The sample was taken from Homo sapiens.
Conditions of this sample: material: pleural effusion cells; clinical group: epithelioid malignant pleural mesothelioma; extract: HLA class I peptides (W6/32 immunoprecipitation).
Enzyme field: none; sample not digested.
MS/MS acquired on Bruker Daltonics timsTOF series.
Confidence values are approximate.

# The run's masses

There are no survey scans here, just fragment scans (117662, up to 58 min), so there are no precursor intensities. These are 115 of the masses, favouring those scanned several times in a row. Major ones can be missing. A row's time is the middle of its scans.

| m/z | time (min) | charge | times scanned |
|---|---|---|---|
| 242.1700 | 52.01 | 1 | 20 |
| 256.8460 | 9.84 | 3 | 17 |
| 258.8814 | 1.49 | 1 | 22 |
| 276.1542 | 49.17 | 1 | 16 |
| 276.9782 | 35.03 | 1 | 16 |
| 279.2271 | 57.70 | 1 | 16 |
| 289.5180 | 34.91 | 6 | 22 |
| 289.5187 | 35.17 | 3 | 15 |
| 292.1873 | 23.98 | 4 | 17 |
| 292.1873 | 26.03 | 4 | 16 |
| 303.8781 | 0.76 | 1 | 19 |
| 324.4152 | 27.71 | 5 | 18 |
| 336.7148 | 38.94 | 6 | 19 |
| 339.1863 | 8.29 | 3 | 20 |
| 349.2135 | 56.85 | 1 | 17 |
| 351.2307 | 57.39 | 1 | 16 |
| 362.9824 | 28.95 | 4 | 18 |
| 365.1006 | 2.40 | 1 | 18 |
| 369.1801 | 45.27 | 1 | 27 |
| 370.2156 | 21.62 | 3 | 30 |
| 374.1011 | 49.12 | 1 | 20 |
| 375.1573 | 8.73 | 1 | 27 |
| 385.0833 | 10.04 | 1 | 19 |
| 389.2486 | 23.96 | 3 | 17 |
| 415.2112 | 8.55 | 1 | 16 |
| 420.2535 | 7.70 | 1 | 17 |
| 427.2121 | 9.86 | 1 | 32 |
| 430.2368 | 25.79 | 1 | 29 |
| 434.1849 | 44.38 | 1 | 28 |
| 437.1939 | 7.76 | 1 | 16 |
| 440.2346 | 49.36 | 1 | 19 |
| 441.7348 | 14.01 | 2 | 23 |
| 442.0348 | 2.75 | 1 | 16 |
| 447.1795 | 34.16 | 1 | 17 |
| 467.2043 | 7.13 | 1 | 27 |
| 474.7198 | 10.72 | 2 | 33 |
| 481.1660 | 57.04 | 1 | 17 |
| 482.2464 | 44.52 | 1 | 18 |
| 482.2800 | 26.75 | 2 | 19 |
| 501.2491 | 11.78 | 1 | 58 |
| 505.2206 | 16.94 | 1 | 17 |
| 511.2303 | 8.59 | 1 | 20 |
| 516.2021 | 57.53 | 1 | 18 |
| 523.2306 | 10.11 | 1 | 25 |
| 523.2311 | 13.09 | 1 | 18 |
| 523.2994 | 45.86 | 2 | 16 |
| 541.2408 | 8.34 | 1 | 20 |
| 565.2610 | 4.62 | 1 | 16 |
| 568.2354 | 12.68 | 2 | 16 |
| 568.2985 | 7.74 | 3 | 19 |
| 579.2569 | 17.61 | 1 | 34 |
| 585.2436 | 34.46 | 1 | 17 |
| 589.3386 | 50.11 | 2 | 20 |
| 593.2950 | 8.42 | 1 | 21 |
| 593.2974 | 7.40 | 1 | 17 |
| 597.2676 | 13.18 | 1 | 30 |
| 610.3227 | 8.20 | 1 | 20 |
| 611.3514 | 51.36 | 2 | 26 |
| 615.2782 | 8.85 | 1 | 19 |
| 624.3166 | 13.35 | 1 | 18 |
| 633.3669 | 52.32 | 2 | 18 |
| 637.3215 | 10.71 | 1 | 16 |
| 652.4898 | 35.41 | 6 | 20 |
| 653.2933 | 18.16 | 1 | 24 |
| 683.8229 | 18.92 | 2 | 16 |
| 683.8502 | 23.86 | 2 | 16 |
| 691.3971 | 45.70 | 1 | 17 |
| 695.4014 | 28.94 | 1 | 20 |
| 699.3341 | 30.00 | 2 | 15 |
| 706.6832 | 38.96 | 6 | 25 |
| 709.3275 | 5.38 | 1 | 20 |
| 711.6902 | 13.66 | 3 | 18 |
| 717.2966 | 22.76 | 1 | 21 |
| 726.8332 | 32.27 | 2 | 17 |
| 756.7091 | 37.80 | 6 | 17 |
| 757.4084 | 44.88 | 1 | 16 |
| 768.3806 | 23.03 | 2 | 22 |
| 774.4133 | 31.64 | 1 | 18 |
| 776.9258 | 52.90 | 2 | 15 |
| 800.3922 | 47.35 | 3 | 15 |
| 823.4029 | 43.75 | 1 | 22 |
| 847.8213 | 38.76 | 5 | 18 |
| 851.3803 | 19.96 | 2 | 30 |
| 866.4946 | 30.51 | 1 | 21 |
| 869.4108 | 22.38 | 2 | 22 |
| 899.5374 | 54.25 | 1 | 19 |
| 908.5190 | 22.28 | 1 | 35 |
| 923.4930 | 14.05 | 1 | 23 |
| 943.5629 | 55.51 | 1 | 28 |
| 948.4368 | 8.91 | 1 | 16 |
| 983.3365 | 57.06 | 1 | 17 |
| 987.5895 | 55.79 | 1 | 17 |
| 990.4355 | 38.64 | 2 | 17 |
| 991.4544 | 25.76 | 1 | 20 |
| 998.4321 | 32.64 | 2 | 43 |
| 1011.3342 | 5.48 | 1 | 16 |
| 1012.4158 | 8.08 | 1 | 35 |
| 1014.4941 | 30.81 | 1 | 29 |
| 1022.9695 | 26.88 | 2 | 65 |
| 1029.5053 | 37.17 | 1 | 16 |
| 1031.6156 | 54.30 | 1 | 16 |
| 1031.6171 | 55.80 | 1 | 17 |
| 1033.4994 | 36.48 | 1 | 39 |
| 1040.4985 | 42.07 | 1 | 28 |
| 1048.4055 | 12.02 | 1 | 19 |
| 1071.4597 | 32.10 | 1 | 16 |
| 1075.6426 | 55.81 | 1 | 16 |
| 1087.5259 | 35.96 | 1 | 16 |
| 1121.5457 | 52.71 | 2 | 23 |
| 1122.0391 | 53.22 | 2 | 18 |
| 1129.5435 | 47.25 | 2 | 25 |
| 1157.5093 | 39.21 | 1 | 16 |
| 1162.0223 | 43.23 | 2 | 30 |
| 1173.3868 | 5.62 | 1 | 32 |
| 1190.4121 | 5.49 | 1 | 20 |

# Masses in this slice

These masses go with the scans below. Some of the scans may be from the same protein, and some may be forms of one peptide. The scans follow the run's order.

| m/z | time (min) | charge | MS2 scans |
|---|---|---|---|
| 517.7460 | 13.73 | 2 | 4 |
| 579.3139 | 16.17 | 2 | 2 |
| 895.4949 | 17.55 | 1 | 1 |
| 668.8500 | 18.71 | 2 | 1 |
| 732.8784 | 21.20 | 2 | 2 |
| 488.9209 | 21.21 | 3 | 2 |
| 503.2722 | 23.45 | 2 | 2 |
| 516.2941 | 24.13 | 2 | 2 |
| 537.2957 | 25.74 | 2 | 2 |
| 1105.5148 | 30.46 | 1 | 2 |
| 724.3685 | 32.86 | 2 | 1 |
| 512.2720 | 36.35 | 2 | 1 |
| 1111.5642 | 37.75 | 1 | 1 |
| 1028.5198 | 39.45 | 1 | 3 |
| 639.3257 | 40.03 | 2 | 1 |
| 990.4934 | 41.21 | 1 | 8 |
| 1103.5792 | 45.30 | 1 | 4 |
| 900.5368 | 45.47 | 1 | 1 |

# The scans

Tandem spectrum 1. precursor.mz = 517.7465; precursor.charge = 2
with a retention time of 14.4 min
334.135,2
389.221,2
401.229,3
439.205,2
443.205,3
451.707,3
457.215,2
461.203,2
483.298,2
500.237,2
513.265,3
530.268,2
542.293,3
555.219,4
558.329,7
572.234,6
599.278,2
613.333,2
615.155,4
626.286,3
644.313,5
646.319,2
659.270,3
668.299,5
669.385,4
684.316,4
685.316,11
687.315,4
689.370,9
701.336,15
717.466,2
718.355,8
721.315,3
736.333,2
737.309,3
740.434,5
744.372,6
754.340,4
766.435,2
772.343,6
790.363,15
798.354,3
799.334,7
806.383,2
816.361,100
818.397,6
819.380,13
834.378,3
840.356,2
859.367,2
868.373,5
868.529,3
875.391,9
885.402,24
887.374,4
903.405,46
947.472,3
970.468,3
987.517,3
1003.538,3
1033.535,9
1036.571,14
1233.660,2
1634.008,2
Candidates, best first:
* MLRENGDSL - 99%
From: Interferon-induced GTP-binding protein Mx2 (MX2, P20592)
Marked peaks: 401.229: b3 | 457.215: int RENG | 530.268: b4 | 644.313: b5 | 684.316: b6-NH3 | 701.336: b6 | 772.343: y7-H2O | 790.363: y7 | 798.354: b7-H2O | 799.334: b7-NH3 | 816.361: b7

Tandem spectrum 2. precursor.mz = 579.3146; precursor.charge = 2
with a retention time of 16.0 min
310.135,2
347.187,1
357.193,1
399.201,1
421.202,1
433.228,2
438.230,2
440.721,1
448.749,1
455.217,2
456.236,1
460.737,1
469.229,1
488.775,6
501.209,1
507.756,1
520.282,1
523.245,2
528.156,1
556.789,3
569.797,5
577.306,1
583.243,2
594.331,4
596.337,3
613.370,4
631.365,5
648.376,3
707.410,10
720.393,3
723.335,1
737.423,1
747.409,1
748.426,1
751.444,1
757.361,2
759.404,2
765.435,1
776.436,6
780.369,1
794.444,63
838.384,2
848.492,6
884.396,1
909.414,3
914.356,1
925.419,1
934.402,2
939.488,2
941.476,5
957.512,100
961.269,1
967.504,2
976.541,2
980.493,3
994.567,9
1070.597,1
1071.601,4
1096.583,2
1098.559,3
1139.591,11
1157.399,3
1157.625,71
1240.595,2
Candidates, best first:
* SLYSIRKQY - 99%
From: Polyamine-transporting ATPase 13A3 (ATP13A3, Q9H7F0)
Marked peaks: 310.135: y2 | 421.202: y3-NH3 | 438.230: y3 | 488.775: b8²⁺ | 520.282: int YSIR | 577.306: y4-NH3 | 594.331: y4 | 707.410: y5 | 720.393: b6 | 776.436: y6-H2O | 794.444: y6 | 848.492: b7 | 939.488: y7-H2O | 957.512: y7 | 976.541: b8 | 1070.597: y8 | 1157.625: prec

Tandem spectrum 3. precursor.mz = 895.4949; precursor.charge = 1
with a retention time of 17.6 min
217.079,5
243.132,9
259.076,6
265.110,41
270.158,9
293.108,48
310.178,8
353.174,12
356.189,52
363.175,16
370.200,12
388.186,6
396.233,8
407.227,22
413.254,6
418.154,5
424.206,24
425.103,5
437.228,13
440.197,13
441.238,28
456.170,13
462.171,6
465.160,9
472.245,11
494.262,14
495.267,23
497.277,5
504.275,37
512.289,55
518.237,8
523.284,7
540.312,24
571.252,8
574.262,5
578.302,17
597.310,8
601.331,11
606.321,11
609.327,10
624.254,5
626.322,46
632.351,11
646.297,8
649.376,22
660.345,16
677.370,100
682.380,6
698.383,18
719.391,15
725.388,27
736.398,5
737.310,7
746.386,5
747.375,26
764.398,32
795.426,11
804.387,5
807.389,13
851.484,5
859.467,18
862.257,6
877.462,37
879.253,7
Candidates, best first:
* VAVNGVHSL - 99%
From: Galectin-8 (LGALS8, O00214)
Marked peaks: 356.189: y3 | 370.200: int VNGV | 413.254: a5 | 441.238: b5 | 494.262: y5-H2O | 512.289: y5 | 523.284: b6-NH3 | 540.312: b6 | 626.322: y6 | 649.376: a7 | 660.345: b7-NH3 | 677.370: b7 | 725.388: y7 | 736.398: a8 | 746.386: b8-H2O | 747.375: b8-NH3 | 764.398: b8

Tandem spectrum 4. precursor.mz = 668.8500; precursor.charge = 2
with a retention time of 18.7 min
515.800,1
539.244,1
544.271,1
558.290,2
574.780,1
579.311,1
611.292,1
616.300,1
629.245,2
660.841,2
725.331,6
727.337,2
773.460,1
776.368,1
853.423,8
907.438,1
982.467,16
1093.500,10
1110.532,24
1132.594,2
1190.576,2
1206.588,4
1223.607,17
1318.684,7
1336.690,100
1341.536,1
Candidates, best first:
* ILQEKNRYSW - 99%
From: Interferon-induced GTP-binding protein Mx2 (MX2, P20592)
Marked peaks: 558.290: b9-NH3²⁺ | 611.292: y4 | 725.331: y5 | 853.423: y6 | 982.467: y7 | 1093.500: y8-NH3 | 1110.532: y8 | 1132.594: b9 | 1206.588: y9-NH3 | 1223.607: y9 | 1336.690: prec

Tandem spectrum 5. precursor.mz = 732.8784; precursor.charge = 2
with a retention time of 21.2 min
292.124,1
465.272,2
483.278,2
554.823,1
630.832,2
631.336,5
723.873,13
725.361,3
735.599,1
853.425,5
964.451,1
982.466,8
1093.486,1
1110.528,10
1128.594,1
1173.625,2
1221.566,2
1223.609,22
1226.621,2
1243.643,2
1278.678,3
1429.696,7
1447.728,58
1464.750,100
Against scan 4, this peptide measures about 128.06 Da heavier. Recurring here: that scan's y6, y7, y8 and y9.
Candidates, best first:
* QILQEKNRYSW - 99%
From: Interferon-induced GTP-binding protein Mx2 (MX2, P20592)
Marked peaks: 292.124: y2 | 465.272: b4-H2O | 630.832: b10²⁺ | 723.873: prec-H2O²⁺ | 853.425: y6 | 964.451: y7-H2O | 982.466: y7 | 1093.486: y8-NH3 | 1110.528: y8 | 1173.625: b9 | 1223.609: y9 | 1243.643: b10-NH3 | 1464.750: prec

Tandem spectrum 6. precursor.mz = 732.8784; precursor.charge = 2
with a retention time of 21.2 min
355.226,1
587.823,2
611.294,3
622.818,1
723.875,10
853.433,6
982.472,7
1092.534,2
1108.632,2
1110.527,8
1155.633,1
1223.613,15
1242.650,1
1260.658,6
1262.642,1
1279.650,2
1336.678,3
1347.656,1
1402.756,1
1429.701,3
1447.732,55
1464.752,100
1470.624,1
The same precursor as scan 5 and at about the same time. Recurring here: scan 5's y6, y7, y8 and y9.
Candidates, best first:
* QILQEKNRYSW - 99%
From: Interferon-induced GTP-binding protein Mx2 (MX2, P20592)
Marked peaks: 355.226: b3 | 611.294: y4 | 723.875: prec-H2O²⁺ | 853.433: y6 | 982.472: y7 | 1092.534: y8-H2O | 1110.527: y8 | 1155.633: b9-H2O | 1223.613: y9 | 1242.650: b10-H2O | 1260.658: b10 | 1336.678: y10 | 1464.752: prec

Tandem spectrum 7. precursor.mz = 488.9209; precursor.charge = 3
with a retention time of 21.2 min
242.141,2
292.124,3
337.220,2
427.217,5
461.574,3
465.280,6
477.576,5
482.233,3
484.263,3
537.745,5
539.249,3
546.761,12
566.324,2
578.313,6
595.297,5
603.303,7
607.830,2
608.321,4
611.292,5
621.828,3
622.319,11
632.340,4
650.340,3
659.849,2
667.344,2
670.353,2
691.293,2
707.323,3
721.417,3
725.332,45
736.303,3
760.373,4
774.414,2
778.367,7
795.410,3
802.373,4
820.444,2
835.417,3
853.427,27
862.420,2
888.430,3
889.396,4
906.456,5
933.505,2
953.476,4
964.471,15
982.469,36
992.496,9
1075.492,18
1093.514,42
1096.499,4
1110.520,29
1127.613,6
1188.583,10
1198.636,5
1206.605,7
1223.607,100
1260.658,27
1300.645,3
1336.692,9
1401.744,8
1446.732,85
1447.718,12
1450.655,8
Same neutral mass as scan 5, in a different charge state and at about the same time. Recurring here: that scan's y2, y6, y7, y8 and y9.
Candidates, best first:
* QILQEKNRYSW - 99%
From: Interferon-induced GTP-binding protein Mx2 (MX2, P20592)
Marked peaks: 292.124: y2 | 337.220: b3-H2O | 427.217: y6²⁺ | 465.280: b4-H2O | 546.761: y8-H2O²⁺ | 578.313: b9-H2O²⁺ | 603.303: y9-H2O²⁺ | 611.292: y4 | 621.828: b10-H2O²⁺ | 622.319: b10-NH3²⁺ | 659.849: y10-H2O²⁺ | 707.323: y5-H2O | 725.332: y5 | 835.417: y6-H2O | 853.427: y6 | 982.469: y7 | 1110.520: y8 | 1223.607: y9 | 1260.658: b10 | 1336.692: y10

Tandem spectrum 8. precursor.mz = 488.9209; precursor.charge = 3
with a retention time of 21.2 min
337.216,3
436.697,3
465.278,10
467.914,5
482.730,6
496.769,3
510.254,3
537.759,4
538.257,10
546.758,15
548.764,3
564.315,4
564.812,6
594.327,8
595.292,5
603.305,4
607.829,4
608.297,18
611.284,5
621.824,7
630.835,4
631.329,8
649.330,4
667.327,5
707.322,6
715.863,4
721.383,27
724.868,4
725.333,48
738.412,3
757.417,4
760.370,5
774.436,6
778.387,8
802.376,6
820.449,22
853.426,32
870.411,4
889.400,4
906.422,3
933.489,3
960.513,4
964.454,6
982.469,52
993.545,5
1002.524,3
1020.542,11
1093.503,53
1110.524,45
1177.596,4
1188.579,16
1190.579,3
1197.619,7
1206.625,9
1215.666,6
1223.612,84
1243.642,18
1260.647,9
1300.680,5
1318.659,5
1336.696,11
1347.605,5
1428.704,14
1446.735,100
The same precursor as scan 7 and at about the same time. Shared peaks include that scan's y4, y5, y6, y7, y8, y9 and y10.
Candidates, best first:
* QILQEKNRYSW - 99%
From: Interferon-induced GTP-binding protein Mx2 (MX2, P20592)
Marked peaks: 465.278: b4-H2O | 482.730: y7-H2O²⁺ | 546.758: y8-H2O²⁺ | 594.327: b5-H2O | 603.305: y9-H2O²⁺ | 611.284: y4 | 621.824: b10-H2O²⁺ | 630.835: b10²⁺ | 707.322: y5-H2O | 725.333: y5 | 853.426: y6 | 964.454: y7-H2O | 982.469: y7 | 993.545: b8-NH3 | 1093.503: y8-NH3 | 1110.524: y8 | 1223.612: y9 | 1243.642: b10-NH3 | 1336.696: y10
Probably co-isolated: GTVLKTSSW, 2+, precursor 489.76. Ions: 608.297: y5 | 721.383: y6 | 774.436: b8 | 820.449: y7

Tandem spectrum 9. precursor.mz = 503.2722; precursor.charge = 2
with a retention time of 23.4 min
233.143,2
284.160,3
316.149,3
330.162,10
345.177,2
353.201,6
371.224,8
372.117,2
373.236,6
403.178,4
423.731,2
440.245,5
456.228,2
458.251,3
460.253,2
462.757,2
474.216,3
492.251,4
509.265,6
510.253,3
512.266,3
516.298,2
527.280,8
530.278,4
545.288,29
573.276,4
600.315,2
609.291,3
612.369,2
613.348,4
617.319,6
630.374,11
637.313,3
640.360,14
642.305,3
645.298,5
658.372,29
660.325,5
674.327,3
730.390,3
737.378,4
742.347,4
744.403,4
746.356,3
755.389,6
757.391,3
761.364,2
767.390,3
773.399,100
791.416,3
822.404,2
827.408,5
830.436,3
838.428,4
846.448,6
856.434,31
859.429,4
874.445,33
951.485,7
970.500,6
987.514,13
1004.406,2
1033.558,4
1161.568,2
Candidates, best first:
* KELSSIDTL - 99%
From: Galectin-8 (LGALS8, O00214)
Marked peaks: 233.143: y2 | 316.149: int SID | 330.162: y3-H2O | 371.224: b3 | 403.178: int SSID | 440.245: b4-H2O | 458.251: b4 | 527.280: b5-H2O | 530.278: y5-H2O | 545.288: b5 | 617.319: y6-H2O | 630.374: a6 | 640.360: b6-H2O | 658.372: b6 | 730.390: y7-H2O | 755.389: b7-H2O | 773.399: b7 | 846.448: a8 | 856.434: b8-H2O | 859.429: y8-H2O | 874.445: b8

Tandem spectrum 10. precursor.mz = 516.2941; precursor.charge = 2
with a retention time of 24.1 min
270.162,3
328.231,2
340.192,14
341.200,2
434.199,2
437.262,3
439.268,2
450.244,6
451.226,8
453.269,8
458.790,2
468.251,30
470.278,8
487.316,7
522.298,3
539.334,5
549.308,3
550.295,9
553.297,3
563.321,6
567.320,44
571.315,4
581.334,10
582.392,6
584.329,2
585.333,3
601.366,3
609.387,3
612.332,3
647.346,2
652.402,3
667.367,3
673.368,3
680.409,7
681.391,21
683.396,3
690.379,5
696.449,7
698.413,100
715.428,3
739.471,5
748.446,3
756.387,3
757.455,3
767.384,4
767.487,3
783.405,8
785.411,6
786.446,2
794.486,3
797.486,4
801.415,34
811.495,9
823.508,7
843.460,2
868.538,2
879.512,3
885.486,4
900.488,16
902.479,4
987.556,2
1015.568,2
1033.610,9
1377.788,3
Candidates, best first:
* GYLPNKQVL - 99%
From: GTP cyclohydrolase 1 (GCH1, P30793)
Marked peaks: 340.192: int PNK | 341.200: y6-NH3²⁺ | 468.251: int PNKQ | 487.316: y4 | 567.320: int PNKQV | 584.329: y5-NH3 | 601.366: y5 | 673.368: b6 | 681.391: y6-NH3 | 698.413: y6 | 783.405: b7-H2O | 794.486: y7-NH3 | 801.415: b7 | 811.495: y7 | 900.488: b8

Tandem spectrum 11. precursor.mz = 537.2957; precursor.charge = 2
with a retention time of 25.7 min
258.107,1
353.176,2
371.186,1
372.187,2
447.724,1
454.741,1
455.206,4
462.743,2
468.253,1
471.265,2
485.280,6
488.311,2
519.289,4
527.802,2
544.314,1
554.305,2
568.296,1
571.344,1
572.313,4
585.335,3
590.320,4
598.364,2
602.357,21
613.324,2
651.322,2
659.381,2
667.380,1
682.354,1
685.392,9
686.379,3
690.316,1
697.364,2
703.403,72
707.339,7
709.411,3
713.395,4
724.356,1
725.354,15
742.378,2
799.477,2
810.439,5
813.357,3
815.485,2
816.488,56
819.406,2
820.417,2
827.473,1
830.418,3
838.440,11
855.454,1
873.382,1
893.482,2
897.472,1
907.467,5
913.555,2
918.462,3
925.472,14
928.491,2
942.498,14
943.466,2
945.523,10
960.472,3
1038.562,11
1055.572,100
Candidates, best first:
* QEITNRLSL - 99%
From: Interferon-induced GTP-binding protein Mx2 (MX2, P20592)
Marked peaks: 258.107: b2 | 353.176: b3-H2O | 371.186: b3 | 455.206: b4-NH3 | 462.743: b8-H2O²⁺ | 471.265: int NRLS | 485.280: int ITNR | 488.311: y4 | 585.335: y5-NH3 | 602.357: y5 | 685.392: y6-H2O | 686.379: y6-NH3 | 703.403: y6 | 724.356: b6-H2O | 725.354: b6-NH3 | 742.378: b6 | 799.477: y7-NH3 | 816.488: y7 | 827.473: a7 | 838.440: b7-NH3 | 855.454: b7 | 925.472: b8-NH3 | 928.491: y8-NH3 | 942.498: b8 | 945.523: y8

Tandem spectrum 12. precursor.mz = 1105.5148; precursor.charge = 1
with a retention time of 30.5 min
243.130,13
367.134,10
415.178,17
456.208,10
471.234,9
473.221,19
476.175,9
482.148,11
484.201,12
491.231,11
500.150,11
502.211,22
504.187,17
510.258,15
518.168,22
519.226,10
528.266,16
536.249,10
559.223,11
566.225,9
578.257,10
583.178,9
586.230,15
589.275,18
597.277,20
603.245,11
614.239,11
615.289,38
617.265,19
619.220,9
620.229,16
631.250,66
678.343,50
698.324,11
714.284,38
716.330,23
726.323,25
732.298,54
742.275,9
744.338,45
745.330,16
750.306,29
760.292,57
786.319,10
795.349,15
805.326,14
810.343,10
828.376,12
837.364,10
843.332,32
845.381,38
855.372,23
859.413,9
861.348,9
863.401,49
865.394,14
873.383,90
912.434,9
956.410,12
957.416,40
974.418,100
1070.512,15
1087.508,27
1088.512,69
Candidates, best first:
* LEIDGSEETL - 99%
From: RRP12-like protein (RRP12, Q5JTH9)
Marked peaks: 243.130: b2 | 415.178: int EIDG | 471.234: b4 | 473.221: y4-H2O | 491.231: y4 | 510.258: b5-H2O | 528.266: b5 | 578.257: y5 | 597.277: b6-H2O | 615.289: b6 | 617.265: y6-H2O | 716.330: a7 | 726.323: b7-H2O | 732.298: y7-H2O | 744.338: b7 | 745.330: b7+i | 750.306: y7 | 845.381: y8-H2O | 855.372: b8-H2O | 863.401: y8 | 873.383: b8 | 956.410: b9-H2O | 974.418: b9 | 1087.508: prec-H2O | 1088.512: prec-NH3

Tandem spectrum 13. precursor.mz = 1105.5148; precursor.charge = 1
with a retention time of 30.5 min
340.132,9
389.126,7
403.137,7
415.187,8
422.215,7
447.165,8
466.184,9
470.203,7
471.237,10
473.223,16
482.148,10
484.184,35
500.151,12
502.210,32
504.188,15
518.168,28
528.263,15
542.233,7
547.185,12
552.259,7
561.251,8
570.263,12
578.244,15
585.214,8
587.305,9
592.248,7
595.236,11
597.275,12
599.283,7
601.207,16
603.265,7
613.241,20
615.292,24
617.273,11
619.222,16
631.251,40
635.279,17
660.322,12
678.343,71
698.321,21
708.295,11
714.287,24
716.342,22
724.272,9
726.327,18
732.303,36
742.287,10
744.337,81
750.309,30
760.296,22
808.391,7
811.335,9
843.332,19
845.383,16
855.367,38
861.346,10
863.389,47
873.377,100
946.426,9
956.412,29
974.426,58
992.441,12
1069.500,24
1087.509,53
The same precursor as scan 12 and at about the same time. Recurring here: that scan's b4, b5, b6, b7, b8, b9, y7 and y8.
Candidates, best first:
* LEIDGSEETL - 99%
From: RRP12-like protein (RRP12, Q5JTH9)
Marked peaks: 389.126: int DGSE | 403.137: int GSEE | 447.165: int SEET | 471.237: b4 | 473.223: y4-H2O | 528.263: b5 | 587.305: a6 | 597.275: b6-H2O | 615.292: b6 | 617.273: y6-H2O | 635.279: y6 | 716.342: a7 | 726.327: b7-H2O | 732.303: y7-H2O | 744.337: b7 | 750.309: y7 | 845.383: y8-H2O | 855.367: b8-H2O | 863.389: y8 | 873.377: b8 | 946.426: a9 | 956.412: b9-H2O | 974.426: b9 | 992.441: y9 | 1087.509: prec-H2O

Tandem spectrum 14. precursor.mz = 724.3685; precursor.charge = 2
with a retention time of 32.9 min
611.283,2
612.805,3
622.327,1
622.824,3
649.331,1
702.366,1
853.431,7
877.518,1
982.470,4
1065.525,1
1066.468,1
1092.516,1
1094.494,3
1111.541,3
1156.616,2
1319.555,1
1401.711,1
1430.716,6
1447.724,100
Relative to scan 7, the neutral mass is about 17.02 Da lighter. The peaks in common include scan 7's y4, y6 and y7.
Candidates, best first:
* (pyro)-QILQEKNRYSW - 90%
From: Interferon-induced GTP-binding protein Mx2 (MX2, P20592)
Marked peaks: 611.283: y4 | 622.327: b10²⁺ | 853.431: y6 | 982.470: y7 | 1092.516: y8-H2O | 1156.616: b9 | 1447.724: prec

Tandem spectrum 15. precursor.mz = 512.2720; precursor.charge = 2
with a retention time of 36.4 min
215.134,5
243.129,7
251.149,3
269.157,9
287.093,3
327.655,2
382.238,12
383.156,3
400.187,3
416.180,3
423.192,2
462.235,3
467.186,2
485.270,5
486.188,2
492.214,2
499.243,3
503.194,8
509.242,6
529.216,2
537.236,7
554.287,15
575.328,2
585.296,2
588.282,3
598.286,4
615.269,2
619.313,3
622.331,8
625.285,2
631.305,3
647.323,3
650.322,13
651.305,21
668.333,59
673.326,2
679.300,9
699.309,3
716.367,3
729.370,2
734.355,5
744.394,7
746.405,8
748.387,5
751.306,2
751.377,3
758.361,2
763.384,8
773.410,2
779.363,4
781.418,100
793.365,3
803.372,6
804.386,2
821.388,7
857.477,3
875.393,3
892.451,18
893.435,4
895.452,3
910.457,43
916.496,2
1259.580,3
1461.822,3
Candidates, best first:
* LEINGDIHL - 99%
From: Galectin-8 (LGALS8, O00214)
Marked peaks: 215.134: a2 | 243.129: b2 | 251.149: y2-H2O | 269.157: y2 | 287.093: int NGD | 382.238: y3 | 423.192: int GDIH | 554.287: y5 | 625.285: b6-NH3 | 650.322: y6-H2O | 651.305: y6-NH3 | 668.333: y6 | 763.384: y7-H2O | 781.418: y7 | 875.393: b8-NH3 | 892.451: b8 | 893.435: y8-NH3 | 910.457: y8

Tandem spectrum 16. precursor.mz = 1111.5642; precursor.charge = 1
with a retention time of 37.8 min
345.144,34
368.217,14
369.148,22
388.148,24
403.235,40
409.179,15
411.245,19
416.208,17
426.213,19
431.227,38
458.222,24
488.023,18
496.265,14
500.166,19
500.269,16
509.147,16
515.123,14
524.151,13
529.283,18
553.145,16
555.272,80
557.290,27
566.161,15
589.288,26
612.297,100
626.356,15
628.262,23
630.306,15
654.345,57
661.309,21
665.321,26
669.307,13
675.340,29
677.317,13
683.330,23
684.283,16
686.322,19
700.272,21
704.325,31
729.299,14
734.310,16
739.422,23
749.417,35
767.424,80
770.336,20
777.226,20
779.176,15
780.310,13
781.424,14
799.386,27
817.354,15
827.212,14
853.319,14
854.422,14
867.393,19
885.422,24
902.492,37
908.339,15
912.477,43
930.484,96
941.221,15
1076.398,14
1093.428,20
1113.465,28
Candidates, best first:
* IIDSAGPLYY - 99%
From: HEAT repeat-containing protein 5A (HEATR5A, Q86XA9)
Marked peaks: 345.144: y2 | 431.227: int GPLY | 458.222: y3 | 500.269: b5 | 555.272: y4 | 557.290: b6 | 612.297: y5 | 654.345: b7 | 683.330: y6 | 739.422: a8 | 749.417: b8-H2O | 767.424: b8 | 867.393: y8-H2O | 885.422: y8 | 902.492: a9 | 912.477: b9-H2O | 930.484: b9

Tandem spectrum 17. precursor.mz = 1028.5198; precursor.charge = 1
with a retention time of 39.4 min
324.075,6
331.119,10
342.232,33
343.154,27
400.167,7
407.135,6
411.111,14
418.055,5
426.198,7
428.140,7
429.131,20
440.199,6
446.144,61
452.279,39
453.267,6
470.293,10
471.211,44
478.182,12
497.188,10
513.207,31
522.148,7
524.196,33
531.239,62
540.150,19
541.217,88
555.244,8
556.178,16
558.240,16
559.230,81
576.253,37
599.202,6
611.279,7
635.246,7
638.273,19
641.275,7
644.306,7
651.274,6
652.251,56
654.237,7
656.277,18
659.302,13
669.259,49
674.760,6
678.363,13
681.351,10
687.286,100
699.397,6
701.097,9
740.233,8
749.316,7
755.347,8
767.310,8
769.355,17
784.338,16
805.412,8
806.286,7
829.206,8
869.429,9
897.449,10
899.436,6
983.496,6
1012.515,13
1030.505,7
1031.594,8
Candidates, best first:
* SENDLQPLL - 99%
From: RRP12-like protein (RRP12, Q5JTH9)
Marked peaks: 331.119: b3 | 342.232: y3 | 343.154: int NDL | 428.140: b4-H2O | 429.131: b4-NH3 | 446.144: b4 | 452.279: y4-H2O | 453.267: y4-NH3 | 470.293: y4 | 471.211: int NDLQ | 531.239: a5 | 541.217: b5-H2O | 559.230: b5 | 669.259: b6-H2O | 687.286: b6 | 767.310: b7-NH3 | 784.338: b7

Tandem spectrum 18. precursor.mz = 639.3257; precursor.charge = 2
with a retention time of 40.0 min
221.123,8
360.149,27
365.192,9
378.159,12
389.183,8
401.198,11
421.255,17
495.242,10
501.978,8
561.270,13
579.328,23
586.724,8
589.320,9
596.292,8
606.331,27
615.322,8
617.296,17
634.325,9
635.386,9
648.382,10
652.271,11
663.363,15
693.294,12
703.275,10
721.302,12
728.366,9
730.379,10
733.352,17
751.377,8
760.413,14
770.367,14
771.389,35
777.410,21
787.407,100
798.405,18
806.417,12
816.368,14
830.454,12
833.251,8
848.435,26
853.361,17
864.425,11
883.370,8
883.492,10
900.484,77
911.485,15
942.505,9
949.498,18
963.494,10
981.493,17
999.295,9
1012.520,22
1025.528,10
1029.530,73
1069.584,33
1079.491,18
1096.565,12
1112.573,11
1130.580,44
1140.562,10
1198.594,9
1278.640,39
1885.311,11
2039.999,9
Candidates, best first:
* FTEIGIHLNAY - 99%
From: Interferon-induced GTP-binding protein Mx2 (MX2, P20592)
Marked peaks: 221.123: a2 | 360.149: b3-H2O | 365.192: int HLN | 378.159: b3 | 401.198: int TEIG | 421.255: int IGIH | 617.296: y5 | 730.379: y6 | 770.367: y7-NH3 | 787.407: y7 | 798.405: b7 | 883.492: a8 | 900.484: y8 | 911.485: b8 | 1025.528: b9 | 1029.530: y9 | 1096.565: b10 | 1130.580: y10

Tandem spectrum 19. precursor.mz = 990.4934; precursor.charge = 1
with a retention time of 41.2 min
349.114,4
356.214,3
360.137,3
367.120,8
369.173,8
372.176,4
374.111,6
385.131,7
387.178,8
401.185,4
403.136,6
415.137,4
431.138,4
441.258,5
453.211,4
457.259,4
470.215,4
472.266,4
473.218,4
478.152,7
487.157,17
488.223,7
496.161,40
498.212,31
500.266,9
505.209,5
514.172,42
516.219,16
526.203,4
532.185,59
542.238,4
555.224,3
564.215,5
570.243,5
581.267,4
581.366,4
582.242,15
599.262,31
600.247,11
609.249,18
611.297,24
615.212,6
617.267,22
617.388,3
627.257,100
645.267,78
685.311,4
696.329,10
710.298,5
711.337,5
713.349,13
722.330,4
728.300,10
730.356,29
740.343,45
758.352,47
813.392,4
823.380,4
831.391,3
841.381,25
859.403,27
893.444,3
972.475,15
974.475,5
Candidates, best first:
* EEDGTIITL - 99%
From: Partitioning defective 6 homolog beta (PARD6B, Q9BYG5)
Marked peaks: 374.111: b3 | 431.138: b4 | 514.172: b5-H2O | 532.185: b5 | 617.267: a6 | 617.388: y6 | 627.257: b6-H2O | 645.267: b6 | 730.356: a7 | 740.343: b7-H2O | 758.352: b7 | 841.381: b8-H2O | 859.403: b8 | 972.475: prec-H2O

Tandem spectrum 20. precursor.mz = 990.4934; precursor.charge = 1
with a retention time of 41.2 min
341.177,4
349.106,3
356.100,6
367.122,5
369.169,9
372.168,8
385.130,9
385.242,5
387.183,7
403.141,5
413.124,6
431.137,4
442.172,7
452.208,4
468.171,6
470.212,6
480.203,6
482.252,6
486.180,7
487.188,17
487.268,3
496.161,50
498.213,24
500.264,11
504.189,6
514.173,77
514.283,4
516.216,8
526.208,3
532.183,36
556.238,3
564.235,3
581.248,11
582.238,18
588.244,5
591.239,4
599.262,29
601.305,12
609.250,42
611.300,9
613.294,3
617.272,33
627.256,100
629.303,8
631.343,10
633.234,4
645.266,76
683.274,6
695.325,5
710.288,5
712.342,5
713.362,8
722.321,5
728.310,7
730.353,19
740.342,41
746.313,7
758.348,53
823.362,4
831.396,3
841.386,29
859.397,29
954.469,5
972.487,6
The same precursor as scan 19 and at about the same time. Shared peaks include scan 19's b4, b5, b6, b7 and b8.
Candidates, best first:
* EEDGTIITL - 99%
From: Partitioning defective 6 homolog beta (PARD6B, Q9BYG5)
Marked peaks: 385.242: int GTII | 387.183: int DGTI | 403.141: a4 | 413.124: b4-H2O | 431.137: b4 | 504.189: a5 | 514.173: b5-H2O | 532.183: b5 | 617.272: a6 | 627.256: b6-H2O | 645.266: b6 | 730.353: a7 | 740.342: b7-H2O | 758.348: b7 | 831.396: a8 | 841.386: b8-H2O | 859.397: b8 | 972.487: prec-H2O

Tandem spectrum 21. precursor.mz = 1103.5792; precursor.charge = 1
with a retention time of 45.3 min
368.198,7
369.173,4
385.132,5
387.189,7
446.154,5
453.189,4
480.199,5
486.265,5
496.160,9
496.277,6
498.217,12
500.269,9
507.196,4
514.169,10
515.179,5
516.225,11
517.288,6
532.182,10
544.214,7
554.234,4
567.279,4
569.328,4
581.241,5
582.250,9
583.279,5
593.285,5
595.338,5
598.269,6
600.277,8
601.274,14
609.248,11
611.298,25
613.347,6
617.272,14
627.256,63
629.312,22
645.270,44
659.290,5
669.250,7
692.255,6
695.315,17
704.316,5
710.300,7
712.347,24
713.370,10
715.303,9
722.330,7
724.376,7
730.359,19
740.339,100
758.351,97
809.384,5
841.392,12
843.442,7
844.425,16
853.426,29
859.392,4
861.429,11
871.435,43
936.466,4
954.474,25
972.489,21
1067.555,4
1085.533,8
Compared with scan 19, the neutral mass is about 113.09 Da heavier. Shifted by that mass: that scan's b4 to 544.214 (b5 here), b5 to 645.270 (b6 here), b6 to 758.351 (b7 here), b7 to 871.435 (b8 here), b8 to 972.489 (b9 here).
Candidates, best first:
* LEEDGTIITL - 99%
From: Partitioning defective 6 homolog beta (PARD6B, Q9BYG5)
Marked peaks: 387.189: int DGTI | 516.225: a5 | 544.214: b5 | 617.272: a6 | 627.256: b6-H2O | 645.270: b6 | 730.359: a7 | 740.339: b7-H2O | 758.351: b7 | 843.442: y8-H2O | 853.426: b8-H2O | 861.429: y8 | 871.435: b8 | 954.474: b9-H2O | 972.489: b9 | 1085.533: prec-H2O

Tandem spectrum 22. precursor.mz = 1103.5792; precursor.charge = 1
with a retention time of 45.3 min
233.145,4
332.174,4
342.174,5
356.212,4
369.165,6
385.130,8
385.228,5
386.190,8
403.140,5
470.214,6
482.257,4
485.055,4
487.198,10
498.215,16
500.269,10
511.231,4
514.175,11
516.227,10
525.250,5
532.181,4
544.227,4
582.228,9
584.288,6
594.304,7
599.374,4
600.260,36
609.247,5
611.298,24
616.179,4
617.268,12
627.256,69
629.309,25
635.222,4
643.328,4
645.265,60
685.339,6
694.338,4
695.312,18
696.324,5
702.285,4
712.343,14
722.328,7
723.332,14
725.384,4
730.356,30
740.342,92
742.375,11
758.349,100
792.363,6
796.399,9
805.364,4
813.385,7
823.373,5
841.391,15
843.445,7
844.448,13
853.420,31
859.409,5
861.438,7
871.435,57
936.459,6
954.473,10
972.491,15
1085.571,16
Same precursor as scan 21 and at about the same time. Shared peaks include scan 21's b5, b6, b7, b8, b9 and y8.
Candidates, best first:
* LEEDGTIITL - 99%
From: Partitioning defective 6 homolog beta (PARD6B, Q9BYG5)
Marked peaks: 233.145: y2 | 403.140: int EDGT | 487.198: b4 | 516.227: a5 | 544.227: b5 | 599.374: y6-H2O | 617.268: a6 | 627.256: b6-H2O | 645.265: b6 | 730.356: a7 | 740.342: b7-H2O | 758.349: b7 | 843.445: y8-H2O | 853.420: b8-H2O | 861.438: y8 | 871.435: b8 | 954.473: b9-H2O | 972.491: b9 | 1085.571: prec-H2O

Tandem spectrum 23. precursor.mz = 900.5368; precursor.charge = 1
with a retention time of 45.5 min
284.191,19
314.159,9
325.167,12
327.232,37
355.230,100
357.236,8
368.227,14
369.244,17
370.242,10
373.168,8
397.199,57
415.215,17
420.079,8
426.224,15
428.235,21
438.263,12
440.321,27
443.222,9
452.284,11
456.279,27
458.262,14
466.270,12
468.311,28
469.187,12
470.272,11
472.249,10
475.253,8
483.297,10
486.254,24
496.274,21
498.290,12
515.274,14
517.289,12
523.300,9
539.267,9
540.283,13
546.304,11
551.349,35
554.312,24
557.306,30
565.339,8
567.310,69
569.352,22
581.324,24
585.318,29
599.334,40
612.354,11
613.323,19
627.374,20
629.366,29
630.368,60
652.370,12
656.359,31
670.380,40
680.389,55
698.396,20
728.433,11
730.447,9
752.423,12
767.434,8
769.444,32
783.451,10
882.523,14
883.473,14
Candidates, best first:
* IAVAITEAL - 90%
From: GTP cyclohydrolase 1 (GCH1, P30793)
Marked peaks: 284.191: b3 | 327.232: a4 | 355.230: b4 | 415.215: y4-H2O | 440.321: a5 | 468.311: b5 | 546.304: y5 | 551.349: b6-H2O | 569.352: b6 | 599.334: y6-H2O | 680.389: b7-H2O | 698.396: b7 | 769.444: b8 | 882.523: prec-H2O

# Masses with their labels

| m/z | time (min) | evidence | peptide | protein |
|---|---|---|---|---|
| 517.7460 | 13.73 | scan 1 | MLRENGDSL | MX2 |
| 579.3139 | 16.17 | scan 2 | SLYSIRKQY | ATP13A3 |
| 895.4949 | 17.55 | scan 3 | VAVNGVHSL | LGALS8 |
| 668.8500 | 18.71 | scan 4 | ILQEKNRYSW | MX2 |
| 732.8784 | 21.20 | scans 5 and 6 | QILQEKNRYSW | MX2 |
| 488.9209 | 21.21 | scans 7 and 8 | QILQEKNRYSW | MX2 |
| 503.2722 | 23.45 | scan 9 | KELSSIDTL | LGALS8 |
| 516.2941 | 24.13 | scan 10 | GYLPNKQVL | GCH1 |
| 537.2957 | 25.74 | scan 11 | QEITNRLSL | MX2 |
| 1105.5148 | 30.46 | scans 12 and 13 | LEIDGSEETL | RRP12 |
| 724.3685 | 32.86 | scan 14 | (pyro)-QILQEKNRYSW | MX2 |
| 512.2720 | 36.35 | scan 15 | LEINGDIHL | LGALS8 |
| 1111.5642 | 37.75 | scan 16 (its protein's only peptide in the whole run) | IIDSAGPLYY | HEATR5A (rests on one peptide) |
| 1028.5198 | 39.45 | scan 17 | SENDLQPLL | RRP12 |
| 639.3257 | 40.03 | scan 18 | FTEIGIHLNAY | MX2 |
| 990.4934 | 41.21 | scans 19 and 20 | EEDGTIITL | PARD6B |
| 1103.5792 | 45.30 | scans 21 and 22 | LEEDGTIITL | PARD6B |
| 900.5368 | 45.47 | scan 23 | IAVAITEAL | GCH1 |

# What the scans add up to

- Scans 1, 4, 5, 6, 7, 8, 11, 14 and 18: 5 peptides of Interferon-induced GTP-binding protein Mx2 (MX2, P20592). These scans cover residues 331-339, 623-633, 653-661 and 667-677 of its 715 residues.
- Scans 3, 9 and 15: 3 peptides of Galectin-8 (LGALS8, O00214). These scans cover residues 280-288 and 295-311 of its 317 residues.
- Scans 10 and 23: 2 peptides of GTP cyclohydrolase 1 (GCH1, P30793). These scans cover residues 155-163 and 189-197 of its 250 residues.
- Scans 12, 13 and 17: 2 peptides of RRP12-like protein (RRP12, Q5JTH9). These scans cover residues 380-388 and 553-562 of its 1297 residues.
- Scans 19, 20, 21 and 22: 2 peptides of Partitioning defective 6 homolog beta (PARD6B, Q9BYG5). These scans cover residues 363-372 of its 372 residues.